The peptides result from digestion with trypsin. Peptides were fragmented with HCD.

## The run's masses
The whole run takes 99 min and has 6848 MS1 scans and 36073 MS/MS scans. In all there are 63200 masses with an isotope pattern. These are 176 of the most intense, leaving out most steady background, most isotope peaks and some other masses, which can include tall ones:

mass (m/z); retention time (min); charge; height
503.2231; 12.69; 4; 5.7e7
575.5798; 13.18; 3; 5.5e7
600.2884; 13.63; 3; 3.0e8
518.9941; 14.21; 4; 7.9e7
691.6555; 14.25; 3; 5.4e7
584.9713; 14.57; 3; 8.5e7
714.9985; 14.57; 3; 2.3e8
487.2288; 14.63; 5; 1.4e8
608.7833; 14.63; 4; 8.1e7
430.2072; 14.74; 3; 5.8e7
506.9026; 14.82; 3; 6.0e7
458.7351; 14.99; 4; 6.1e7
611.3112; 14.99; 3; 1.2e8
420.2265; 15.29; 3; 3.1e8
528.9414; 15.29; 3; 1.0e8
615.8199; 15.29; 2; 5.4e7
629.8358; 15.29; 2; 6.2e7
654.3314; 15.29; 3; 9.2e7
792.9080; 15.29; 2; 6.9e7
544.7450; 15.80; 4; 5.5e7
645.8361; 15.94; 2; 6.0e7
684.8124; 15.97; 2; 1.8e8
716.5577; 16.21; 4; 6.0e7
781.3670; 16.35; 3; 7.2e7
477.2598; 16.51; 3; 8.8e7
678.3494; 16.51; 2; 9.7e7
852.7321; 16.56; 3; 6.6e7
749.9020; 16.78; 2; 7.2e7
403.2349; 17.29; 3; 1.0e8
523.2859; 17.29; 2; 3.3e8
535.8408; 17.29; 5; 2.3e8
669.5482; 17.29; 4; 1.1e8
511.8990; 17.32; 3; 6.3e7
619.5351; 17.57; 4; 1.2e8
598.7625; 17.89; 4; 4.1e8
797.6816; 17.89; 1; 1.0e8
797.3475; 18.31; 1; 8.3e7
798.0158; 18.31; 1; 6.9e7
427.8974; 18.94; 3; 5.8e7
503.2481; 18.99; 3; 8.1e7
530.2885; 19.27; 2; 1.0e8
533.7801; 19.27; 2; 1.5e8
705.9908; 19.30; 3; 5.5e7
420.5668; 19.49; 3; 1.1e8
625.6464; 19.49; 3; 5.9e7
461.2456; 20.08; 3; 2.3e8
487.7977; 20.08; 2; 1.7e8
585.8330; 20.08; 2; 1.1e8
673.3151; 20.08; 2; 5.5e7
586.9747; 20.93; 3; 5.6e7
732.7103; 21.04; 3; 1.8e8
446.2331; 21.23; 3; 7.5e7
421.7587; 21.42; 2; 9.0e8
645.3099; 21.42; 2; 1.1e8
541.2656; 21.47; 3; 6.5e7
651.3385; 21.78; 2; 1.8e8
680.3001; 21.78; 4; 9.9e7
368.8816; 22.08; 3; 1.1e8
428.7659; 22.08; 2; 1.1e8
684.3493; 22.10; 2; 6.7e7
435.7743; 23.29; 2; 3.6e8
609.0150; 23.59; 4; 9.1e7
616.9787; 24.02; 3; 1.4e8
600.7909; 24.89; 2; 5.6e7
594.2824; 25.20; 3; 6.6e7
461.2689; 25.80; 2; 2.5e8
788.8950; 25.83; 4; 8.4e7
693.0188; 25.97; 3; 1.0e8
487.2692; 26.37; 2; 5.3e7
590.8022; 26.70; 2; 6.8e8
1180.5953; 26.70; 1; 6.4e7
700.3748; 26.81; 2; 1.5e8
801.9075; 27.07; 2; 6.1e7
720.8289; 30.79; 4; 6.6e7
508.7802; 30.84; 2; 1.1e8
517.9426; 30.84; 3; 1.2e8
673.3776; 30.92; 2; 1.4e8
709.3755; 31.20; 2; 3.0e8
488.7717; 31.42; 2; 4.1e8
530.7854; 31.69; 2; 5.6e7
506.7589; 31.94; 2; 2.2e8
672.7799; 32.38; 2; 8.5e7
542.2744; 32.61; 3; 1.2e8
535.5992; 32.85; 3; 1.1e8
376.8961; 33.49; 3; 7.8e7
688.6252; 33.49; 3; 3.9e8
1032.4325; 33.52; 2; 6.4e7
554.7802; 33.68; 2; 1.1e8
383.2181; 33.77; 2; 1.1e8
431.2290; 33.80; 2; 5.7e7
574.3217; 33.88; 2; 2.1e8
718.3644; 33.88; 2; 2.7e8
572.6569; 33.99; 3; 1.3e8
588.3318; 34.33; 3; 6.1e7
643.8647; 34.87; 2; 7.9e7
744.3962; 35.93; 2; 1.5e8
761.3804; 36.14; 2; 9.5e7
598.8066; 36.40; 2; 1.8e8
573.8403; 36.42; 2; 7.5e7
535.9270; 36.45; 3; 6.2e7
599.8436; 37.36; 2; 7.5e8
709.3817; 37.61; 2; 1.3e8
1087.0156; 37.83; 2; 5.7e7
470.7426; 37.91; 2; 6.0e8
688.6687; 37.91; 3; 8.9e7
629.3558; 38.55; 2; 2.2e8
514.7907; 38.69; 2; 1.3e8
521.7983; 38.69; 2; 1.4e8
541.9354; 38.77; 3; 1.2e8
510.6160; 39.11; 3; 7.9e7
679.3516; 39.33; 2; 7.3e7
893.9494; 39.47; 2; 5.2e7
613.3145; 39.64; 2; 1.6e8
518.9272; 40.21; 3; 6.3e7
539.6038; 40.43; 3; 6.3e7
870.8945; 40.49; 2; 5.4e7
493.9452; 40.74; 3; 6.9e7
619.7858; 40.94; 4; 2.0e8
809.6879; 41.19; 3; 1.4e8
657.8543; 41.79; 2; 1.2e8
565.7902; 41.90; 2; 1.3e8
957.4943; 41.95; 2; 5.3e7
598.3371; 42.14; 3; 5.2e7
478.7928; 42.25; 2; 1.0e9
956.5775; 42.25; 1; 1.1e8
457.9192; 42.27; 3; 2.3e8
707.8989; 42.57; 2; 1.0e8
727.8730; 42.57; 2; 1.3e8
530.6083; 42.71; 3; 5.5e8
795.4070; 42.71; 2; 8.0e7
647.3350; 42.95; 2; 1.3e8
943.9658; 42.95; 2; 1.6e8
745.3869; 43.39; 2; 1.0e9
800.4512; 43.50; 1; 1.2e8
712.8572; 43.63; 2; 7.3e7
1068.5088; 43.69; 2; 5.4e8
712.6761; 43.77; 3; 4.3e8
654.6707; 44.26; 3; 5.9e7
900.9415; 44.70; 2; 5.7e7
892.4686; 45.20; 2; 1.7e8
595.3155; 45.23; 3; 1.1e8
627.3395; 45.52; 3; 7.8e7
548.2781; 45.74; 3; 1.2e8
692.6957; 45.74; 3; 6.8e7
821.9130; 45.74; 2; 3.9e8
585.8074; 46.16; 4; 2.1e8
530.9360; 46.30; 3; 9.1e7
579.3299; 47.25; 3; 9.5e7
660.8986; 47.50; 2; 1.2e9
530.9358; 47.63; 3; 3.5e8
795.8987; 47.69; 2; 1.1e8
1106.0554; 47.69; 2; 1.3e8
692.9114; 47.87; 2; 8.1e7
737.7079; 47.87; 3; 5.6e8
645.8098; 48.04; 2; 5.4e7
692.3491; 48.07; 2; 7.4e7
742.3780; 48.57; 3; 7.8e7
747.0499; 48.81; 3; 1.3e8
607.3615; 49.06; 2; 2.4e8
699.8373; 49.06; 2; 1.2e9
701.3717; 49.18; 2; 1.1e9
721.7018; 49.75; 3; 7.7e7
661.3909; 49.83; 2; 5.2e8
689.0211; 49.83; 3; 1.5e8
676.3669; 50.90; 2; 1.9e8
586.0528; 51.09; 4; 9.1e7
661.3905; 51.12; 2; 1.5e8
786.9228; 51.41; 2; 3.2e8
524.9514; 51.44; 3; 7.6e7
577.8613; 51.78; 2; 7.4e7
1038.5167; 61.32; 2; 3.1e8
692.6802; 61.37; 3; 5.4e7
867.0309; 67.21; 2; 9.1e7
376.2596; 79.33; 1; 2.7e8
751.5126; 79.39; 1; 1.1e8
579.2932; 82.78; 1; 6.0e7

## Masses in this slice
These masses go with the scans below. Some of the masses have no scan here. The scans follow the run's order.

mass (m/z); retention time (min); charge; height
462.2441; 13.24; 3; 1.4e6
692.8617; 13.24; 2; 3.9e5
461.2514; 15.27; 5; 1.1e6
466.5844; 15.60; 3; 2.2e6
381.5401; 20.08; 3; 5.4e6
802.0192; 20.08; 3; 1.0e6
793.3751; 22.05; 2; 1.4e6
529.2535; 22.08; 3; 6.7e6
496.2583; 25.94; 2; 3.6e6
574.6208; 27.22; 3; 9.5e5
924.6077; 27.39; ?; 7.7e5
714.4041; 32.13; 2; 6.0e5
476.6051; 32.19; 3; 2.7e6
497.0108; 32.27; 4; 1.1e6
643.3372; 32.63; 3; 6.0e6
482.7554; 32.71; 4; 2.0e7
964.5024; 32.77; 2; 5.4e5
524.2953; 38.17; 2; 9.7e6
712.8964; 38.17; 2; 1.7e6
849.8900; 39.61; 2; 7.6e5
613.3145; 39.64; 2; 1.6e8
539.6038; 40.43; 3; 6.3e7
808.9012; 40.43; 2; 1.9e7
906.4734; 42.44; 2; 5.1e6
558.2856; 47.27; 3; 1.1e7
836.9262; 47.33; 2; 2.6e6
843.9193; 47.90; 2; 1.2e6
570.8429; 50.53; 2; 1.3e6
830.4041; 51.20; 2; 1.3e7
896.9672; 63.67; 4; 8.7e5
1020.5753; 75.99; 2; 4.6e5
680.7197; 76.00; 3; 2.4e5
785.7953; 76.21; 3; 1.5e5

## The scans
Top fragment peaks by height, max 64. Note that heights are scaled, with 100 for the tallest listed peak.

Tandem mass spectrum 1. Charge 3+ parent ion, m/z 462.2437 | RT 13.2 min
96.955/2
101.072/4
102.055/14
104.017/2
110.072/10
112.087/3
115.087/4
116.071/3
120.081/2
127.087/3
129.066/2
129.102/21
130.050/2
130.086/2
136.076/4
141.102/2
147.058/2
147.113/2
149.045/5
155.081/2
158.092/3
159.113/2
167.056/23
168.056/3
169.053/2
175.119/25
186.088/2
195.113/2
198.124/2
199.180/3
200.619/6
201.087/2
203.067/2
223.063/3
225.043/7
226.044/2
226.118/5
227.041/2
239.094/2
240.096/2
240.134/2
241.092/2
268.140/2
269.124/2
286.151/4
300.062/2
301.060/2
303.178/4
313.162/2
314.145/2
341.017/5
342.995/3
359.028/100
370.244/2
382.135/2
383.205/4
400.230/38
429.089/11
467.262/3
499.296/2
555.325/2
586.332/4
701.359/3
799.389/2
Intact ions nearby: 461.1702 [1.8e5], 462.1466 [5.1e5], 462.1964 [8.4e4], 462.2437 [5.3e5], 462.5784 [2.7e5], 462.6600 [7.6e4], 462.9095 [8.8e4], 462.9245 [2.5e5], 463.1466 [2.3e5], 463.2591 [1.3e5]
Peak annotations: y1 at 175.119 | y2 at 303.178 | y3 at 400.230 | y3²⁺ at 200.619 | y4 at 499.296 | y5 at 586.332 | y6 at 701.359 | b3 at 370.244 | b5 at 555.325 | b7 at 799.389 | y1-NH3 at 158.092 | y2-NH3 at 286.151 | y3-NH3 at 383.205 | b4-NH3 at 467.262 | internal QNA at 314.145 | imm. Q at 101.072 | imm. E at 102.055 | imm. R-NH3 at 112.087
Top hit: KIQNAEDSVPQR
Est. probability: 0.99

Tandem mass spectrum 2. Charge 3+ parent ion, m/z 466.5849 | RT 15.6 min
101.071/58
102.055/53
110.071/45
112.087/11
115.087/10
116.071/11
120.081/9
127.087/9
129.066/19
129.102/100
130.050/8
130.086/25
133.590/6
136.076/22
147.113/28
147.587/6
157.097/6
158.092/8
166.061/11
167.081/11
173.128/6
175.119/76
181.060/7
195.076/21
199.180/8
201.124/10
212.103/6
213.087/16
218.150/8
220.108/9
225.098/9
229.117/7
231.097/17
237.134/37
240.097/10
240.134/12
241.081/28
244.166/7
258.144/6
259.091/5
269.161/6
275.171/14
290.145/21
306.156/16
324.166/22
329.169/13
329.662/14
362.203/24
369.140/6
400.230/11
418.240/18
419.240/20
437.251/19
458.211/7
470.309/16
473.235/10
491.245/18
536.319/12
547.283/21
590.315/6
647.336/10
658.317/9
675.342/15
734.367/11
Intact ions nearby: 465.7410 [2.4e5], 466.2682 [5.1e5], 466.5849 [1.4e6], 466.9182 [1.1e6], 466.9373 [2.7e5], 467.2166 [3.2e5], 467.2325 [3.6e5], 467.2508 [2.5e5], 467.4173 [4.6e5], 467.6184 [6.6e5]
Peak annotations: y1 at 147.113 | y2 at 218.150 | y3 at 275.171 | y4 at 362.203 | y5 at 491.245 | y6 at 590.315 | y7 at 647.336 | y8 at 734.367 | b2 at 237.134 | b3 at 324.166 | b4 at 437.251 | b5 at 536.319 | y1-H2O at 129.102 | y1-NH3 at 130.086 | y2-NH3 at 201.124 | y3-NH3 at 258.144 | y5-H2O at 473.235 | b3-H2O at 306.156 | b4-H2O at 419.240 | imm. Q at 101.071 | imm. E at 102.055 | imm. H at 110.071
Top hit: VHSLVQSGVESGAK
Est. probability: 0.99

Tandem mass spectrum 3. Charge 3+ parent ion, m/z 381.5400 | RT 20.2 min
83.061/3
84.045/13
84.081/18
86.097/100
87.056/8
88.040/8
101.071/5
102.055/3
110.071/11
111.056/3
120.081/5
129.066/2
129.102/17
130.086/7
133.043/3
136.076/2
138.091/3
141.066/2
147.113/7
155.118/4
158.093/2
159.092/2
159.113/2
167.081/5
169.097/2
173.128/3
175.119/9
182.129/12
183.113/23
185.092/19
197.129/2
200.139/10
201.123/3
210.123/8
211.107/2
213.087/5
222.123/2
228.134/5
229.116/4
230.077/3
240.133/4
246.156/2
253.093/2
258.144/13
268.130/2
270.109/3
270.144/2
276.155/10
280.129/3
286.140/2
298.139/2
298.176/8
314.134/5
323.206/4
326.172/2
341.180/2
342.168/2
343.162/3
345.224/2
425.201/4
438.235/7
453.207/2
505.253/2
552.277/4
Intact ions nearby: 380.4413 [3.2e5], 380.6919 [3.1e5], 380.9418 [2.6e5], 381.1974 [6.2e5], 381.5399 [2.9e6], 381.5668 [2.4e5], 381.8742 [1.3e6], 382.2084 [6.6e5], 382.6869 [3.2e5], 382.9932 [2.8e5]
Peak annotations: y1 at 147.113 | y2 at 276.155 | b2 at 185.092 | b3 at 298.176 | y1-H2O at 129.102 | y1-NH3 at 130.086 | y2-H2O at 258.144 | y5-H2O²⁺ at 286.140 | b2-H2O at 167.081 | internal ESP at 314.134 | imm. E-H2O at 84.045 | imm. K-NH3 at 84.081 | imm. L/I at 86.097 | imm. Q at 101.071 | imm. E at 102.055
Top hit: SPLKQESPEK
Est. probability: 0.25

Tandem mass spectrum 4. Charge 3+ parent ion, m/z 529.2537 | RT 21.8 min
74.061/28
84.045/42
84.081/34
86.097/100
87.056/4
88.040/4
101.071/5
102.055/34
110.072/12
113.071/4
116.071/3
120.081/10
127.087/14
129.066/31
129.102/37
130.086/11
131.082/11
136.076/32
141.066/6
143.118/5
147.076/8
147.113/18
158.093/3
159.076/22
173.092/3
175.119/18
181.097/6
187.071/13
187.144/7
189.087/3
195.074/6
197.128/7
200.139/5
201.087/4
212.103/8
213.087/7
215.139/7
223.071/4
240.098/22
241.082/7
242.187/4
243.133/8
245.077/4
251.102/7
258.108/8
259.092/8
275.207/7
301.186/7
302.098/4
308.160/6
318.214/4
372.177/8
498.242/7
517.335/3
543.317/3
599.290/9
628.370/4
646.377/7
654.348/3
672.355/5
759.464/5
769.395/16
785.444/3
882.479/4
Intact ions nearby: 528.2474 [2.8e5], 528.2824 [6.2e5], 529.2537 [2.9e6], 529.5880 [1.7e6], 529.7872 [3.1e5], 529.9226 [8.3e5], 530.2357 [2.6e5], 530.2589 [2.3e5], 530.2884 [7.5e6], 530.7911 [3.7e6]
Peak annotations: y1 at 175.119 | y4 at 498.242 | y5 at 599.290 | y7 at 769.395 | y8 at 882.479 | b2 at 159.076 | y1-NH3 at 158.093 | b2-H2O at 141.066 | a1 at 74.061 | a2 at 131.082 | internal GED at 302.098 | imm. E-H2O at 84.045 | imm. L/I at 86.097 | imm. D at 88.040 | imm. E at 102.055 | imm. H at 110.072
Top hit: TGEDAETLGLTGHER
Est. probability: 0.90

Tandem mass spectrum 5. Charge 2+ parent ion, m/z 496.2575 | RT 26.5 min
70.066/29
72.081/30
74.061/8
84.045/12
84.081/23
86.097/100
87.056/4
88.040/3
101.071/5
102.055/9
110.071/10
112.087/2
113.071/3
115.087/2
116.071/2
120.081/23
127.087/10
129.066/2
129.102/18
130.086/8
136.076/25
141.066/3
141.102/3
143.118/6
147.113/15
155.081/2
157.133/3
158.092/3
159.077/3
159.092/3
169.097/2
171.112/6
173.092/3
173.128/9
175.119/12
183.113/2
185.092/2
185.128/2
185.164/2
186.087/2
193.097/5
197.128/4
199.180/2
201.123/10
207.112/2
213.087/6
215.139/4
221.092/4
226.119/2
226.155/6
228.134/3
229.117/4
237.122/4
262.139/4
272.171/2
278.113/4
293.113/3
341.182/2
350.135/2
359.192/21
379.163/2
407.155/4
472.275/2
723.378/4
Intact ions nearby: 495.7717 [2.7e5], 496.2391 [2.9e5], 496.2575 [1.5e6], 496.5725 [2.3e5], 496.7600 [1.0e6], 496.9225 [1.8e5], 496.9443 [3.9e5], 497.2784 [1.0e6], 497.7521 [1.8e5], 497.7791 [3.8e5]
Peak annotations: y1 at 147.113 | y2 at 262.139 | y3 at 359.192 | y4 at 472.275 | b2 at 171.112 | b3 at 228.134 | y1-H2O at 129.102 | y1-NH3 at 130.086 | y3-H2O at 341.182 | a2 at 143.118 | internal PD-CO at 185.092 | internal GY-CO at 193.097 | internal PD at 213.087 | internal GY at 221.092 | internal GGY at 278.113 | internal YE at 293.113 | internal GYE at 350.135 | internal GGYE at 407.155 | imm. P at 70.066 | imm. E-H2O at 84.045 | imm. K-NH3 at 84.081 | imm. L/I at 86.097 | imm. D at 88.040 | imm. E at 102.055 | imm. Y at 136.076
Top hit: LGGYEIPDK
Est. probability: 0.99

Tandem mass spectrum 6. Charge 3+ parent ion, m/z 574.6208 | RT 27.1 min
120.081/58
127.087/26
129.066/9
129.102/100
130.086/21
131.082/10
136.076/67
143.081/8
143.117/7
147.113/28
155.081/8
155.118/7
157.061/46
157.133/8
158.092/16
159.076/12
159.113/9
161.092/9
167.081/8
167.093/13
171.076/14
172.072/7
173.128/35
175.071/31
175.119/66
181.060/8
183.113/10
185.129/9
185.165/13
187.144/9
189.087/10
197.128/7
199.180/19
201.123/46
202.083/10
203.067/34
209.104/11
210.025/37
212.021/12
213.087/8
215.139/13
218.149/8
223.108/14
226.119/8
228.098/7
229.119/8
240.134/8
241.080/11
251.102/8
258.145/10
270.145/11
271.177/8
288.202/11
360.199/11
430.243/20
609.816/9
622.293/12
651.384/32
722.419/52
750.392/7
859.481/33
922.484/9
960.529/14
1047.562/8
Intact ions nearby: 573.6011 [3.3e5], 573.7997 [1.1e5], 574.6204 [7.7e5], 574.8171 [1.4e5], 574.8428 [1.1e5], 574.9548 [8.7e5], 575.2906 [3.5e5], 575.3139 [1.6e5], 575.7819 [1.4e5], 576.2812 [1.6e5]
Peak annotations: y1 at 175.119 | y2 at 288.202 | y5 at 651.384 | y6 at 722.419 | y7 at 859.481 | y7²⁺ at 430.243 | y8 at 960.529 | y9 at 1047.562 | y11²⁺ at 609.816 | b2 at 203.067 | y1-NH3 at 158.092 | y2-NH3 at 271.177 | a2 at 175.071 | imm. Y at 136.076
Top hit: SDLSTGNSTHASYLLR
Est. probability: 0.99

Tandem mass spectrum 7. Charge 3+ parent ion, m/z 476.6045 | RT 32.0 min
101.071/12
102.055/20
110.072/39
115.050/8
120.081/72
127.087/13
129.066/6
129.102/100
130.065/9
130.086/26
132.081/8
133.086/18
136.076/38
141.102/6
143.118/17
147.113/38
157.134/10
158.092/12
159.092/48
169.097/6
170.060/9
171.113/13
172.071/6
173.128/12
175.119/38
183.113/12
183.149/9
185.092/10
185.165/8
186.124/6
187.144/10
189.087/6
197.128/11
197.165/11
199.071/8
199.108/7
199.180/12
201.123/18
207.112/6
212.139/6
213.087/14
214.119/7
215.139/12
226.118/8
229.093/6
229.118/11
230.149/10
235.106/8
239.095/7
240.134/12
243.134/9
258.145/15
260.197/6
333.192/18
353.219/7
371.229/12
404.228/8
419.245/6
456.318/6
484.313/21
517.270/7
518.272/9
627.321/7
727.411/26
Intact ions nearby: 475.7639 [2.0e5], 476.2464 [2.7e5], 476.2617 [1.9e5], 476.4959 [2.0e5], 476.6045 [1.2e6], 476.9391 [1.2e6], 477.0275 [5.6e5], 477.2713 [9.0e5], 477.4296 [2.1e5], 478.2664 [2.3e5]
Peak annotations: y1 at 147.113 | y2 at 333.192 | y3 at 404.228 | y4 at 518.272 | b2 at 258.145 | b3 at 371.229 | b4 at 484.313 | y1-H2O at 129.102 | y1-NH3 at 130.086 | b2-H2O at 240.134 | b3-H2O at 353.219 | a2 at 230.149 | a4 at 456.318 | internal VGG at 214.119 | internal GGN at 229.093 | imm. E at 102.055 | imm. W at 159.092
Top hit: KELLVGGNVNAWK
Est. probability: 0.99

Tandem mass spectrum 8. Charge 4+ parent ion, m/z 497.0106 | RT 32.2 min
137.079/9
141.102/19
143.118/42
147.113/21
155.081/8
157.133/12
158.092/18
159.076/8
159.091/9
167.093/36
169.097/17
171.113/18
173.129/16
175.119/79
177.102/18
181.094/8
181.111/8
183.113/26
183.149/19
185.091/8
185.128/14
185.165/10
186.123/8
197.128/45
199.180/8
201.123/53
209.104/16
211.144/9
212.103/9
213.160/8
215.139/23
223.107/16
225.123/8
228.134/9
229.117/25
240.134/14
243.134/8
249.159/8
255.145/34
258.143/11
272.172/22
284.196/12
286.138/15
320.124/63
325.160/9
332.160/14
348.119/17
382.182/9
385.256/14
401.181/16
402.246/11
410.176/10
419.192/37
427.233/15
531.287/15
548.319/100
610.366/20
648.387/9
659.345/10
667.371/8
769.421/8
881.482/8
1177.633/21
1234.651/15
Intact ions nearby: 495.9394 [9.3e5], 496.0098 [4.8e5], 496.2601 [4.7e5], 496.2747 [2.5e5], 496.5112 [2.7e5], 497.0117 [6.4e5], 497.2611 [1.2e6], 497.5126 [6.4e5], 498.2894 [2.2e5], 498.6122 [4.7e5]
Peak annotations: none
Top hit: unidentified

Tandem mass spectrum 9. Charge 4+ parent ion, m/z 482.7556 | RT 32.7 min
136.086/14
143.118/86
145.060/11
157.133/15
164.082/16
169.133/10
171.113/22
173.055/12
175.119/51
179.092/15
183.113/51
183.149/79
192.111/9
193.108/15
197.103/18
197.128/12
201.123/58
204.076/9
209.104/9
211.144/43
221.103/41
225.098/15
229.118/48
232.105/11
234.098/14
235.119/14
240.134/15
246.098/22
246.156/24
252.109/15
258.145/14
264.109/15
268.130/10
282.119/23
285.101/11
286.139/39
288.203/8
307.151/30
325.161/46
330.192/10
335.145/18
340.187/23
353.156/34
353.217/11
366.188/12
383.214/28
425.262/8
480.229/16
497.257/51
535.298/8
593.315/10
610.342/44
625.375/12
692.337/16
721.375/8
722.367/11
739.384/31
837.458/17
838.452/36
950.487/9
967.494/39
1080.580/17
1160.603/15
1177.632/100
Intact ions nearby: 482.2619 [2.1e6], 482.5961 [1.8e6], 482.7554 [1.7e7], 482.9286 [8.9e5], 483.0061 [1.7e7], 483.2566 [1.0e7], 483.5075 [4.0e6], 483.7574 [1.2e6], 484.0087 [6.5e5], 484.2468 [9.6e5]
Peak annotations: y1 at 175.119 | y2 at 246.156 | y3 at 383.214 | y3²⁺ at 192.111 | y4 at 497.257 | y5 at 610.342 | y6 at 739.384 | y7 at 838.452 | y8 at 967.494 | y9 at 1080.580 | y10 at 1177.632 | b2 at 229.118 | b3 at 286.139 | y3-NH3 at 366.188 | y4-NH3 at 480.229 | y5-NH3 at 593.315 | y6-H2O at 721.375 | y10-NH3 at 1160.603 | b3-H2O at 268.130 | a2 at 201.123 | a3 at 258.145 | internal GL-CO at 143.118 | internal GS at 145.060 | internal GL at 171.113 | internal DG at 173.055 | internal PI-CO at 183.149 | internal SH-CO at 197.103 | internal HA at 209.104 | internal PI at 211.144 | internal SH at 225.098 | internal HP at 235.119 | internal NH at 252.109 | internal GSH-H2O at 264.109 | internal GSH at 282.119 | internal PIE at 340.187 | internal AGSH at 353.156
Top hit: LDGLAGSHPIEVEINHAR
Est. probability: 0.99

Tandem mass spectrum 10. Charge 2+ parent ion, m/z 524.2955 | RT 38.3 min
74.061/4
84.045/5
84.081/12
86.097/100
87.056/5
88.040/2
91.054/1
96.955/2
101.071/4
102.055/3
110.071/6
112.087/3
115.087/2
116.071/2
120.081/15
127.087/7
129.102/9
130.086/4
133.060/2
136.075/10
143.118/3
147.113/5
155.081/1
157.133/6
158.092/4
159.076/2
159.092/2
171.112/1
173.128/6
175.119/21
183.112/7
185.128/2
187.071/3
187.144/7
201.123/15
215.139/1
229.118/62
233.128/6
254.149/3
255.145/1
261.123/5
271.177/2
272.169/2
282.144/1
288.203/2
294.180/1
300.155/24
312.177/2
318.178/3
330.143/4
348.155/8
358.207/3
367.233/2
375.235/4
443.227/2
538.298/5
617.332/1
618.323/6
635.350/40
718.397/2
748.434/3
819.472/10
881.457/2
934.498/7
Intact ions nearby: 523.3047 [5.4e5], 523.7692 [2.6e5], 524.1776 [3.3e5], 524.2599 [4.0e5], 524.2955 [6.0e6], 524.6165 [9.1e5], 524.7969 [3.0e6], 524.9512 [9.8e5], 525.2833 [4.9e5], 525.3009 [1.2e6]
Peak annotations: y1 at 175.119 | y2 at 288.203 | y3 at 375.235 | y4 at 538.298 | y5 at 635.350 | y5²⁺ at 318.178 | y6 at 748.434 | y7 at 819.472 | y8 at 934.498 | b2 at 229.118 | b3 at 300.155 | y1-NH3 at 158.092 | y2-NH3 at 271.177 | y3-NH3 at 358.207 | y5-NH3 at 618.323 | b3-H2O at 282.144 | a2 at 201.123 | internal AL-CO at 157.133 | internal DA-CO at 159.076 | internal AL at 185.128 | internal DA at 187.071 | internal PY-CO at 233.128 | internal PY at 261.123 | internal PYS-H2O at 330.143 | internal PYS at 348.155 | imm. L/I at 86.097 | imm. D at 88.040 | imm. R-NH3 at 112.087 | imm. Y at 136.075
Top hit: IDALPYSIR
Est. probability: 0.99

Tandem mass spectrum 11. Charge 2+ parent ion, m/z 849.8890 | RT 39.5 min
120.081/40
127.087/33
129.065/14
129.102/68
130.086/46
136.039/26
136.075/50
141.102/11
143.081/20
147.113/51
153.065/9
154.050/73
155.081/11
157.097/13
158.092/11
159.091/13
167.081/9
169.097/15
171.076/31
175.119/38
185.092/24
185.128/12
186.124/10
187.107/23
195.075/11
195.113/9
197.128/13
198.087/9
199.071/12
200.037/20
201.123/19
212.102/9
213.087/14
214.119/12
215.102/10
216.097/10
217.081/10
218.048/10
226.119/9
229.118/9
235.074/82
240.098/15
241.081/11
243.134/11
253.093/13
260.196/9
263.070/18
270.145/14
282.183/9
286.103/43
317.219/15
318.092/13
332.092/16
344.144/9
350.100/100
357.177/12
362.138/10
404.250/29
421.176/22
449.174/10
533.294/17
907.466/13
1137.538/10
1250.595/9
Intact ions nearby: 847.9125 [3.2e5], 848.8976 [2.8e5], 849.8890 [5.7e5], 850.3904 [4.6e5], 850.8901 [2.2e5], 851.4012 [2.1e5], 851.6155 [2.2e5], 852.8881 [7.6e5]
Peak annotations: y1 at 147.113 | y2 at 260.196 | y3 at 317.219 | y4 at 404.250 | y5 at 533.294 | y9 at 907.466 | y11 at 1137.538 | y12 at 1250.595 | b2 at 235.074 | b3 at 350.100 | b4 at 449.174 | y1-H2O at 129.102 | y1-NH3 at 130.086 | b2-CH4SO at 171.076 | b3-CH4SO at 286.103 | b3-H2O at 332.092 | a4 at 421.176 | internal DDS at 318.092 | internal LDD at 344.144 | internal M(ox)DV at 362.138
Top hit: SM(ox)DVLDDSSSLESGIK
Est. probability: 0.99

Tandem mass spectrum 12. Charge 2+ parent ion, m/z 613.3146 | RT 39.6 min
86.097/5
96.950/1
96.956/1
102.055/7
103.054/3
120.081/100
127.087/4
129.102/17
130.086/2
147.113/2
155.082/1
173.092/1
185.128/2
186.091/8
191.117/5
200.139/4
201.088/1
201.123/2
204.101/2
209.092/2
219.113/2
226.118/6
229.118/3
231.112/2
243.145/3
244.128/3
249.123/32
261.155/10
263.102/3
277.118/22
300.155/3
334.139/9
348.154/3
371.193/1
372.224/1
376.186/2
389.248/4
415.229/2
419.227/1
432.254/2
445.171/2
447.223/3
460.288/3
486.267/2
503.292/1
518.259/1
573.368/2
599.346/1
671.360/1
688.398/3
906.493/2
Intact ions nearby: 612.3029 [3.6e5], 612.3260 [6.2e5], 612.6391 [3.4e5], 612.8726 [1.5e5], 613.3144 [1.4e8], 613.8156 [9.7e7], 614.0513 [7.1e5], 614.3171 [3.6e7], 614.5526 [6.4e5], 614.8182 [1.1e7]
Peak annotations: none
Top hit: unidentified

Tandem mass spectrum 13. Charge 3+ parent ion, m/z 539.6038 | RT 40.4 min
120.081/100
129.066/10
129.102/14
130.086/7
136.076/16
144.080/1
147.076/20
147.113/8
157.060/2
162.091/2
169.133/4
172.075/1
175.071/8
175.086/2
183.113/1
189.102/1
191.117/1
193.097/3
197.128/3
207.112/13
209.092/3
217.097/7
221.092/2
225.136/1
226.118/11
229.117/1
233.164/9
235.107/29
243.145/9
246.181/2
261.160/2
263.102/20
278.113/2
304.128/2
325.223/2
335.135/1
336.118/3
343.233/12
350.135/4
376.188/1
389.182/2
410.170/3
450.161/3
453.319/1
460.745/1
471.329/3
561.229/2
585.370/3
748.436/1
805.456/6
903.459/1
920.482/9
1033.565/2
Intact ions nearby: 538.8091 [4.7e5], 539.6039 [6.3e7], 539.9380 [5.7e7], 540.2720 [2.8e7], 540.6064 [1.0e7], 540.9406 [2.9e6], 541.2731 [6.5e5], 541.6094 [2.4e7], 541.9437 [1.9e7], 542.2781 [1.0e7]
Peak annotations: y1 at 147.113 | y2 at 246.181 | y3 at 343.233 | y4 at 471.329 | y5 at 585.370 | y6 at 748.436 | y7 at 805.456 | y8 at 920.482 | y8²⁺ at 460.745 | y9 at 1033.565 | b2 at 175.071 | y1-H2O at 129.102 | y1-NH3 at 130.086 | y3-H2O at 325.223 | y4-H2O at 453.319 | y8-NH3 at 903.459 | b2-H2O at 157.060 | b3-H2O at 304.128 | a2 at 147.076 | internal PV-CO at 169.133 | internal GY-CO at 193.097 | internal PV at 197.128 | internal SF-CO at 207.112 | internal SF-H2O at 217.097 | internal GY at 221.092 | internal ID at 229.117 | internal FI-CO at 233.164 | internal SF at 235.107 | internal NK at 243.145 | internal FI at 261.160 | internal FD at 263.102 | internal YN at 278.113 | internal GYN at 335.135 | internal DGY at 336.118 | internal SFD at 350.135 | internal DFI at 376.188 | internal FDF at 410.170 | internal DGYN at 450.161 | imm. F at 120.081 | imm. Y at 136.076
Top hit: SSFDFIDGYNKPVK
Est. probability: 0.99

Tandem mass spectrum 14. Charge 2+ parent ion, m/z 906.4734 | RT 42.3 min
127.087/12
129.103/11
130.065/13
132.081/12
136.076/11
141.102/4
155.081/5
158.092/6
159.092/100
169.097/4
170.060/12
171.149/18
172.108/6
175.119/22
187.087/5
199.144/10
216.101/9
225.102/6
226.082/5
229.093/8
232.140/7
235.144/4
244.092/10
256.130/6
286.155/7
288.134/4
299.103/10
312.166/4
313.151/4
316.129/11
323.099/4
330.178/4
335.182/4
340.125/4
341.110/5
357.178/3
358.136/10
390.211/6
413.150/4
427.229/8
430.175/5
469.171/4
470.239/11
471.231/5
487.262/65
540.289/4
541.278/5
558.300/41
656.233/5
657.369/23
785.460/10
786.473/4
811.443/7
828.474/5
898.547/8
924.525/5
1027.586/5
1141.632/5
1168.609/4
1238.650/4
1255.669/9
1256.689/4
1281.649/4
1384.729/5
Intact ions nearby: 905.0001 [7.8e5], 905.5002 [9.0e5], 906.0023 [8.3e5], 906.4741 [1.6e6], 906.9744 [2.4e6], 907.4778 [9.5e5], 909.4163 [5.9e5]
Peak annotations: none
Top hit: not identified

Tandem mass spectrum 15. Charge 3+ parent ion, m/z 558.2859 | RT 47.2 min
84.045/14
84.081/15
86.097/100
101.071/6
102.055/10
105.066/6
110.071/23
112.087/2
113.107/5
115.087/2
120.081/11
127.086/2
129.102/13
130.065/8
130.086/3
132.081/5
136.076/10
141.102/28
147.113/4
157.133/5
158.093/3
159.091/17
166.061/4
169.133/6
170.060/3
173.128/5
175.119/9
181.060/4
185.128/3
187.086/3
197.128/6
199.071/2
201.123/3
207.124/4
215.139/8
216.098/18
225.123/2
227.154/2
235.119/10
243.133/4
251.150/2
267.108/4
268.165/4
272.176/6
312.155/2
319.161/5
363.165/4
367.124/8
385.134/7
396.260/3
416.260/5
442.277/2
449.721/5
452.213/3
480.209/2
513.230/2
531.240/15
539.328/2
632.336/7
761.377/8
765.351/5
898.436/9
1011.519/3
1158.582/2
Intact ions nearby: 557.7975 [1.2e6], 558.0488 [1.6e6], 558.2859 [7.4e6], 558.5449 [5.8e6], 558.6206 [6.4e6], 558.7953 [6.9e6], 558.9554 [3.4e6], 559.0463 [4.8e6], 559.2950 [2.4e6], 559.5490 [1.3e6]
Peak annotations: y1 at 175.119 | y4 at 416.260 | y6 at 632.336 | y7 at 761.377 | y8 at 898.436 | y8²⁺ at 449.721 | y9 at 1011.519 | y10 at 1158.582 | y1-NH3 at 158.093 | a2 at 272.176 | internal SQ at 216.098 | internal LH at 251.150 | internal HE at 267.108 | internal SQF at 363.165 | imm. E-H2O at 84.045 | imm. L/I at 86.097 | imm. Q at 101.071 | imm. E at 102.055 | imm. H at 110.071 | imm. R-NH3 at 112.087 | imm. F at 120.081 | imm. W at 159.091
Top hit: IWSQFLHESEAGLR
Est. probability: 0.98

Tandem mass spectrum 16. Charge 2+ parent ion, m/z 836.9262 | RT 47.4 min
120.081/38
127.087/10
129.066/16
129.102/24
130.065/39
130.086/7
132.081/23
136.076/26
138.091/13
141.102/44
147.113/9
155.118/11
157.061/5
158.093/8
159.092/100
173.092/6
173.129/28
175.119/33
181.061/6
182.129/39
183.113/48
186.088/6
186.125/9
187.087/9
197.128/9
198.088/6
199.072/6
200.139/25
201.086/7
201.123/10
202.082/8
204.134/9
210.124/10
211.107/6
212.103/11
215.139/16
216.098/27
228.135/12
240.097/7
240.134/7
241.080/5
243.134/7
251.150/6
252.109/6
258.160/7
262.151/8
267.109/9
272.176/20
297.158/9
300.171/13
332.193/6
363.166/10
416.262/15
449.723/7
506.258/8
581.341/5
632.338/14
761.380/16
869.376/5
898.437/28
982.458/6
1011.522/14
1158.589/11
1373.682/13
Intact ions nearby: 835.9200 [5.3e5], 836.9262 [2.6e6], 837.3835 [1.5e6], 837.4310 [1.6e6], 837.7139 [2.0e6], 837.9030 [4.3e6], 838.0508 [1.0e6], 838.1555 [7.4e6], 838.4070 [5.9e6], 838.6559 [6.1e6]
Same neutral mass as scan 15, at another charge and at about the same time. Shared peaks include that scan's y1, y4, y6, y7, y8, y8²⁺, y9 and y10.
Peak annotations: y1 at 175.119 | y4 at 416.262 | y6 at 632.338 | y7 at 761.380 | y8 at 898.437 | y8²⁺ at 449.723 | y9 at 1011.522 | y10 at 1158.589 | y12 at 1373.682 | b2 at 300.171 | y1-NH3 at 158.093 | a2 at 272.176 | internal SQF at 363.166 | imm. F at 120.081 | imm. W at 159.092
Top hit: IWSQFLHESEAGLR
Est. probability: 0.99

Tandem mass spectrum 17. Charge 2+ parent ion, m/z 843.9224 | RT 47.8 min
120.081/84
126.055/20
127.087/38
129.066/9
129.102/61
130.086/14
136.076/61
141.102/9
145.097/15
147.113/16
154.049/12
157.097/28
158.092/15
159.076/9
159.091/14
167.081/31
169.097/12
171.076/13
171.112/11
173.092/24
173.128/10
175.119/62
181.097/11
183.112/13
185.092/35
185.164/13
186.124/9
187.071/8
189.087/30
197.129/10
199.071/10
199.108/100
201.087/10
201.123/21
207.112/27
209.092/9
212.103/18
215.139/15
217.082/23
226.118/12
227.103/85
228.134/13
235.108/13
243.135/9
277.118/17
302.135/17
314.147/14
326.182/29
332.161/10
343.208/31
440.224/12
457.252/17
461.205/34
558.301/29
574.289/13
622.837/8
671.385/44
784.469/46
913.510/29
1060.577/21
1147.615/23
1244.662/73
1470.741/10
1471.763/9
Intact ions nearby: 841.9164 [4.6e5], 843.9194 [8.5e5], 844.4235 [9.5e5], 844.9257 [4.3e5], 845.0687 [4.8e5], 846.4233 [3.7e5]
Peak annotations: y1 at 175.119 | y3 at 343.208 | y4 at 457.252 | y5 at 558.301 | y6 at 671.385 | y7 at 784.469 | y8 at 913.510 | y9 at 1060.577 | y10 at 1147.615 | y11 at 1244.662 | y11²⁺ at 622.837 | b2 at 217.082 | y1-NH3 at 158.092 | y3-NH3 at 326.182 | y4-NH3 at 440.224 | b2-H2O at 199.071 | a2 at 189.087 | internal PSF-H2O at 314.147 | internal PSF at 332.161 | internal EPSF at 461.205 | internal PSFEI at 574.289 | imm. F at 120.081
Top hit: SEPEPSFEILTNPAR
Est. probability: 0.99

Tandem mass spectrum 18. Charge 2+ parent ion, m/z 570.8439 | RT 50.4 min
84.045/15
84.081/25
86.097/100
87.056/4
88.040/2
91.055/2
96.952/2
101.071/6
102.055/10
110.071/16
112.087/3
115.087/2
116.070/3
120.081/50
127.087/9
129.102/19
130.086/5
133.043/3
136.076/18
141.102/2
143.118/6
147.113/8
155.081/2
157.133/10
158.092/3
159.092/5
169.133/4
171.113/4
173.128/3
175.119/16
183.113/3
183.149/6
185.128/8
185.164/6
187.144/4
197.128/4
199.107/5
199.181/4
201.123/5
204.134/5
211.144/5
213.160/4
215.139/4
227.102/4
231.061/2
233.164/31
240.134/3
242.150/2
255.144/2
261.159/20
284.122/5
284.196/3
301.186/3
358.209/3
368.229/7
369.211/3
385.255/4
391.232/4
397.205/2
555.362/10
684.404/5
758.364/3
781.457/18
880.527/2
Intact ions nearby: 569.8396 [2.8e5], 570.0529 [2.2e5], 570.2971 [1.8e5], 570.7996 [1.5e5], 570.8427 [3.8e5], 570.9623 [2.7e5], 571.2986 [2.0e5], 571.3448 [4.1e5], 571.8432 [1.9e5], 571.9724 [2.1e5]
Peak annotations: y1 at 175.119 | y3 at 385.255 | y5 at 555.362 | y6 at 684.404 | y7 at 781.457 | y7²⁺ at 391.232 | y8 at 880.527 | b2 at 261.159 | y1-NH3 at 158.092 | y3-NH3 at 368.229 | a2 at 233.164 | internal GL-CO at 143.118 | internal VP-CO at 169.133 | internal GL at 171.113 | internal LP-CO at 183.149 | internal VP at 197.128 | internal PE-CO at 199.107 | internal LP at 211.144 | internal PE at 227.102 | internal PEG at 284.122 | internal PEGL at 397.205 | imm. E-H2O at 84.045 | imm. L/I at 86.097 | imm. E at 102.055 | imm. R-NH3 at 112.087 | imm. F at 120.081
Top hit: IFVPEGLPLR
Est. probability: 0.98

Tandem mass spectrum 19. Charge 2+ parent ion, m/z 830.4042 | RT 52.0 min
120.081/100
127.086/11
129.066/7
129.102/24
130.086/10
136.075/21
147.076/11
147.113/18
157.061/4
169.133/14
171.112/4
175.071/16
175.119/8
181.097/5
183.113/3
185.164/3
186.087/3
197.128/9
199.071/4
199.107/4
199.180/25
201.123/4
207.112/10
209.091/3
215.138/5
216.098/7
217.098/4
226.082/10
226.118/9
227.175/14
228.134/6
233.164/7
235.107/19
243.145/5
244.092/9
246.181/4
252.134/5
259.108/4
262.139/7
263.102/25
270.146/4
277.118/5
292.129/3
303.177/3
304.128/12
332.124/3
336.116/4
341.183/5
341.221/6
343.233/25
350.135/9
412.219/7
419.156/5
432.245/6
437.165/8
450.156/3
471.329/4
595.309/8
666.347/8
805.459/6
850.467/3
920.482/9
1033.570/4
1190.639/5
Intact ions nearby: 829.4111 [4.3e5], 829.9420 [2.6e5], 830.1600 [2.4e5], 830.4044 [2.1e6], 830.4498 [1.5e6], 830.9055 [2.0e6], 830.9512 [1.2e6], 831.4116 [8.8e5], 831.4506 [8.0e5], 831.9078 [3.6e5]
Peak annotations: none
Top hit: no confident match

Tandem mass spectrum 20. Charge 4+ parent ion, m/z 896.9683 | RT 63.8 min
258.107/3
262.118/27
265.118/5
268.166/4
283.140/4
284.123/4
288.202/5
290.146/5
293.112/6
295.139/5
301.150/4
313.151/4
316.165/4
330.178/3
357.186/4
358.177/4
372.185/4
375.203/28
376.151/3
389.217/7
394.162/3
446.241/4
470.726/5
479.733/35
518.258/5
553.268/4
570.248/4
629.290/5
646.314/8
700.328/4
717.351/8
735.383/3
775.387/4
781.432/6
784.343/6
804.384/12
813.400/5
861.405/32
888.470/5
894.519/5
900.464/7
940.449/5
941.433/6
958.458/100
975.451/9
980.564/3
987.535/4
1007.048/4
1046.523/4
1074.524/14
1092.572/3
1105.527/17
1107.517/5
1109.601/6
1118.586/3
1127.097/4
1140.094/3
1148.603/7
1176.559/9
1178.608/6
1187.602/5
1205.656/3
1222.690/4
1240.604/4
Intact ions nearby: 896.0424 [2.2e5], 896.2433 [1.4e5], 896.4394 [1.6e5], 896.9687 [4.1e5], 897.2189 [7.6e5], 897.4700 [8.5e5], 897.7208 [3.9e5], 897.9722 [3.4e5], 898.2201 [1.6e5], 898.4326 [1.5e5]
Peak annotations: none
Top hit: no reliable match

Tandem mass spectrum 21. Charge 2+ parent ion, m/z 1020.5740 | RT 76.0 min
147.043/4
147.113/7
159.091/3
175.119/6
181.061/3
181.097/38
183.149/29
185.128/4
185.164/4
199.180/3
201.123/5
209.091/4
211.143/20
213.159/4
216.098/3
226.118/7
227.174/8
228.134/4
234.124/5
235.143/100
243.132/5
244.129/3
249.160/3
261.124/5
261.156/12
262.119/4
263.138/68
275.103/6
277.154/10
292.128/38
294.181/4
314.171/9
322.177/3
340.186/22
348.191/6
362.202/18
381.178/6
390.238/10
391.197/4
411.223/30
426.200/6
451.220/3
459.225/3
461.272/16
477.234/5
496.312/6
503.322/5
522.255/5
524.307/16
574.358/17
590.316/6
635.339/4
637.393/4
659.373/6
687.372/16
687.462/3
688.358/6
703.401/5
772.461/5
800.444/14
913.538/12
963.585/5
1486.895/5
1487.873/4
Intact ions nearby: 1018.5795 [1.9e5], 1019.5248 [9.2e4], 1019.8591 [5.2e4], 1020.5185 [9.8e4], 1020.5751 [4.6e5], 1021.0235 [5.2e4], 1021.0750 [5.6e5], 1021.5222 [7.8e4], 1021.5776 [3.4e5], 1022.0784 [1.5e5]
Peak annotations: y1 at 147.113 | y2 at 261.156 | y3 at 362.202 | y4 at 461.272 | y5 at 574.358 | y8 at 963.585 | y13 at 1486.895 | b2 at 263.138 | b3 at 426.200 | y2-NH3 at 244.129 | a2 at 235.143 | internal IEA at 314.171 | internal PIE-H2O at 322.177 | internal PIE at 340.186 | internal ALY at 348.191 | internal LYL at 390.238 | internal VYQ at 391.197 | internal PIEA at 411.223 | internal EALY at 477.234 | internal LYLL at 503.322 | internal PIEAL at 524.307 | internal PIEALY at 687.372
Top hit: YVYQPIEALYLLLVTNK
Est. probability: 0.99

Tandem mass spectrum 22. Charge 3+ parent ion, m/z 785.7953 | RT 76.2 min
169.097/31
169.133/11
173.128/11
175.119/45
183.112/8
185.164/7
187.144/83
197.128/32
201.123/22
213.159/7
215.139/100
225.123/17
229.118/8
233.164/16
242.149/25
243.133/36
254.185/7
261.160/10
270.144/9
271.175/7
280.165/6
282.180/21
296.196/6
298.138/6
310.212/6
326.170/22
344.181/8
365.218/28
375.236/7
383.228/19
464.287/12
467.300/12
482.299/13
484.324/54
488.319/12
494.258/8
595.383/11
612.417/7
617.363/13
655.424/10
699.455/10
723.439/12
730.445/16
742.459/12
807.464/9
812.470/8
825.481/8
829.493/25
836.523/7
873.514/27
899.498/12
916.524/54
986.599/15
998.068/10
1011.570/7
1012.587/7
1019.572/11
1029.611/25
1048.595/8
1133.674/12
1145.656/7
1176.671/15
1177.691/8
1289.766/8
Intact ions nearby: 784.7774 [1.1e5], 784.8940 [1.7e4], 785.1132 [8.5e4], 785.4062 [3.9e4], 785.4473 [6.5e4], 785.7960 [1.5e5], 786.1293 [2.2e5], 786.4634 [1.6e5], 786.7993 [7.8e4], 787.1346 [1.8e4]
Peak annotations: y1 at 175.119 | y4 at 484.324 | y5 at 655.424 | y6 at 742.459 | y7 at 829.493 | y8 at 916.524 | y9 at 1029.611 | y10 at 1176.671 | y11 at 1289.766 | b2 at 243.133 | b3 at 344.181 | b8 at 825.481 | y2-NH3 at 271.175 | y4-NH3 at 467.300 | y7-NH3 at 812.470 | y8-NH3 at 899.498 | y9-NH3 at 1012.587 | y18-NH3²⁺ at 998.068 | b2-H2O at 225.123 | b3-H2O at 326.170 | b5-H2O at 494.258 | b8-H2O at 807.464 | b10-H2O at 1048.595 | a2 at 215.139 | internal PA at 169.097 | internal PV-CO at 169.133 | internal TV-CO at 173.128 | internal TV-H2O at 183.112 | internal VL-CO at 185.164 | internal PV at 197.128 | internal TV at 201.123 | internal VL at 213.159 | internal LF-CO at 233.164 | internal LQ at 242.149 | internal LF at 261.160 | internal TPA at 270.144 | internal PAI at 282.180 | internal PVL at 310.212 | internal LTPA at 383.228 | internal PAITV at 482.299 | internal PAITVL at 595.383
Top hit: ELTPAITVLQLFLSSSK(carb)PVLR
Est. probability: 0.90

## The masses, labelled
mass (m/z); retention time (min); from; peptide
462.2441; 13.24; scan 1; KIQNAEDSVPQR
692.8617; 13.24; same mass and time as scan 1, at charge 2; KIQNAEDSVPQR
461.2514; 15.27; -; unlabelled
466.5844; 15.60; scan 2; VHSLVQSGVESGAK
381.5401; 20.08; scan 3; SPLKQESPEK (only a guess)
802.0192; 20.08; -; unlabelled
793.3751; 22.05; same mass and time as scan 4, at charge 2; TGEDAETLGLTGHER
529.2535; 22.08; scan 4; TGEDAETLGLTGHER
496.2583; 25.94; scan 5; LGGYEIPDK
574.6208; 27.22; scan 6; SDLSTGNSTHASYLLR
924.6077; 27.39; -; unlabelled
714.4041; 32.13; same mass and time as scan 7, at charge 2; KELLVGGNVNAWK
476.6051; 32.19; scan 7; KELLVGGNVNAWK
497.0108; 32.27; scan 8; unlabelled
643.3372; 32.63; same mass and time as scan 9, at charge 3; LDGLAGSHPIEVEINHAR
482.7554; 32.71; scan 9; LDGLAGSHPIEVEINHAR
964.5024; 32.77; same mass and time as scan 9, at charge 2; LDGLAGSHPIEVEINHAR
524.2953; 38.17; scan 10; IDALPYSIR
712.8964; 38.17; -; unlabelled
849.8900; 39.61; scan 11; SM(ox)DVLDDSSSLESGIK
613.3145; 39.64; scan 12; unlabelled
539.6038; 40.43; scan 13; SSFDFIDGYNKPVK
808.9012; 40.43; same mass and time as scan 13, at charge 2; SSFDFIDGYNKPVK
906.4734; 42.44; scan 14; unlabelled
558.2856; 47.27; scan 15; IWSQFLHESEAGLR
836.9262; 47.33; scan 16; IWSQFLHESEAGLR
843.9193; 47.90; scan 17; SEPEPSFEILTNPAR
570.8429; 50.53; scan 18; IFVPEGLPLR
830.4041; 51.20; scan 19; unlabelled
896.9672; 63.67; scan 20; unlabelled
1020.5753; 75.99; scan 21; YVYQPIEALYLLLVTNK
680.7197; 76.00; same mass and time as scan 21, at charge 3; YVYQPIEALYLLLVTNK
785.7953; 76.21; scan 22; ELTPAITVLQLFLSSSK(carb)PVLR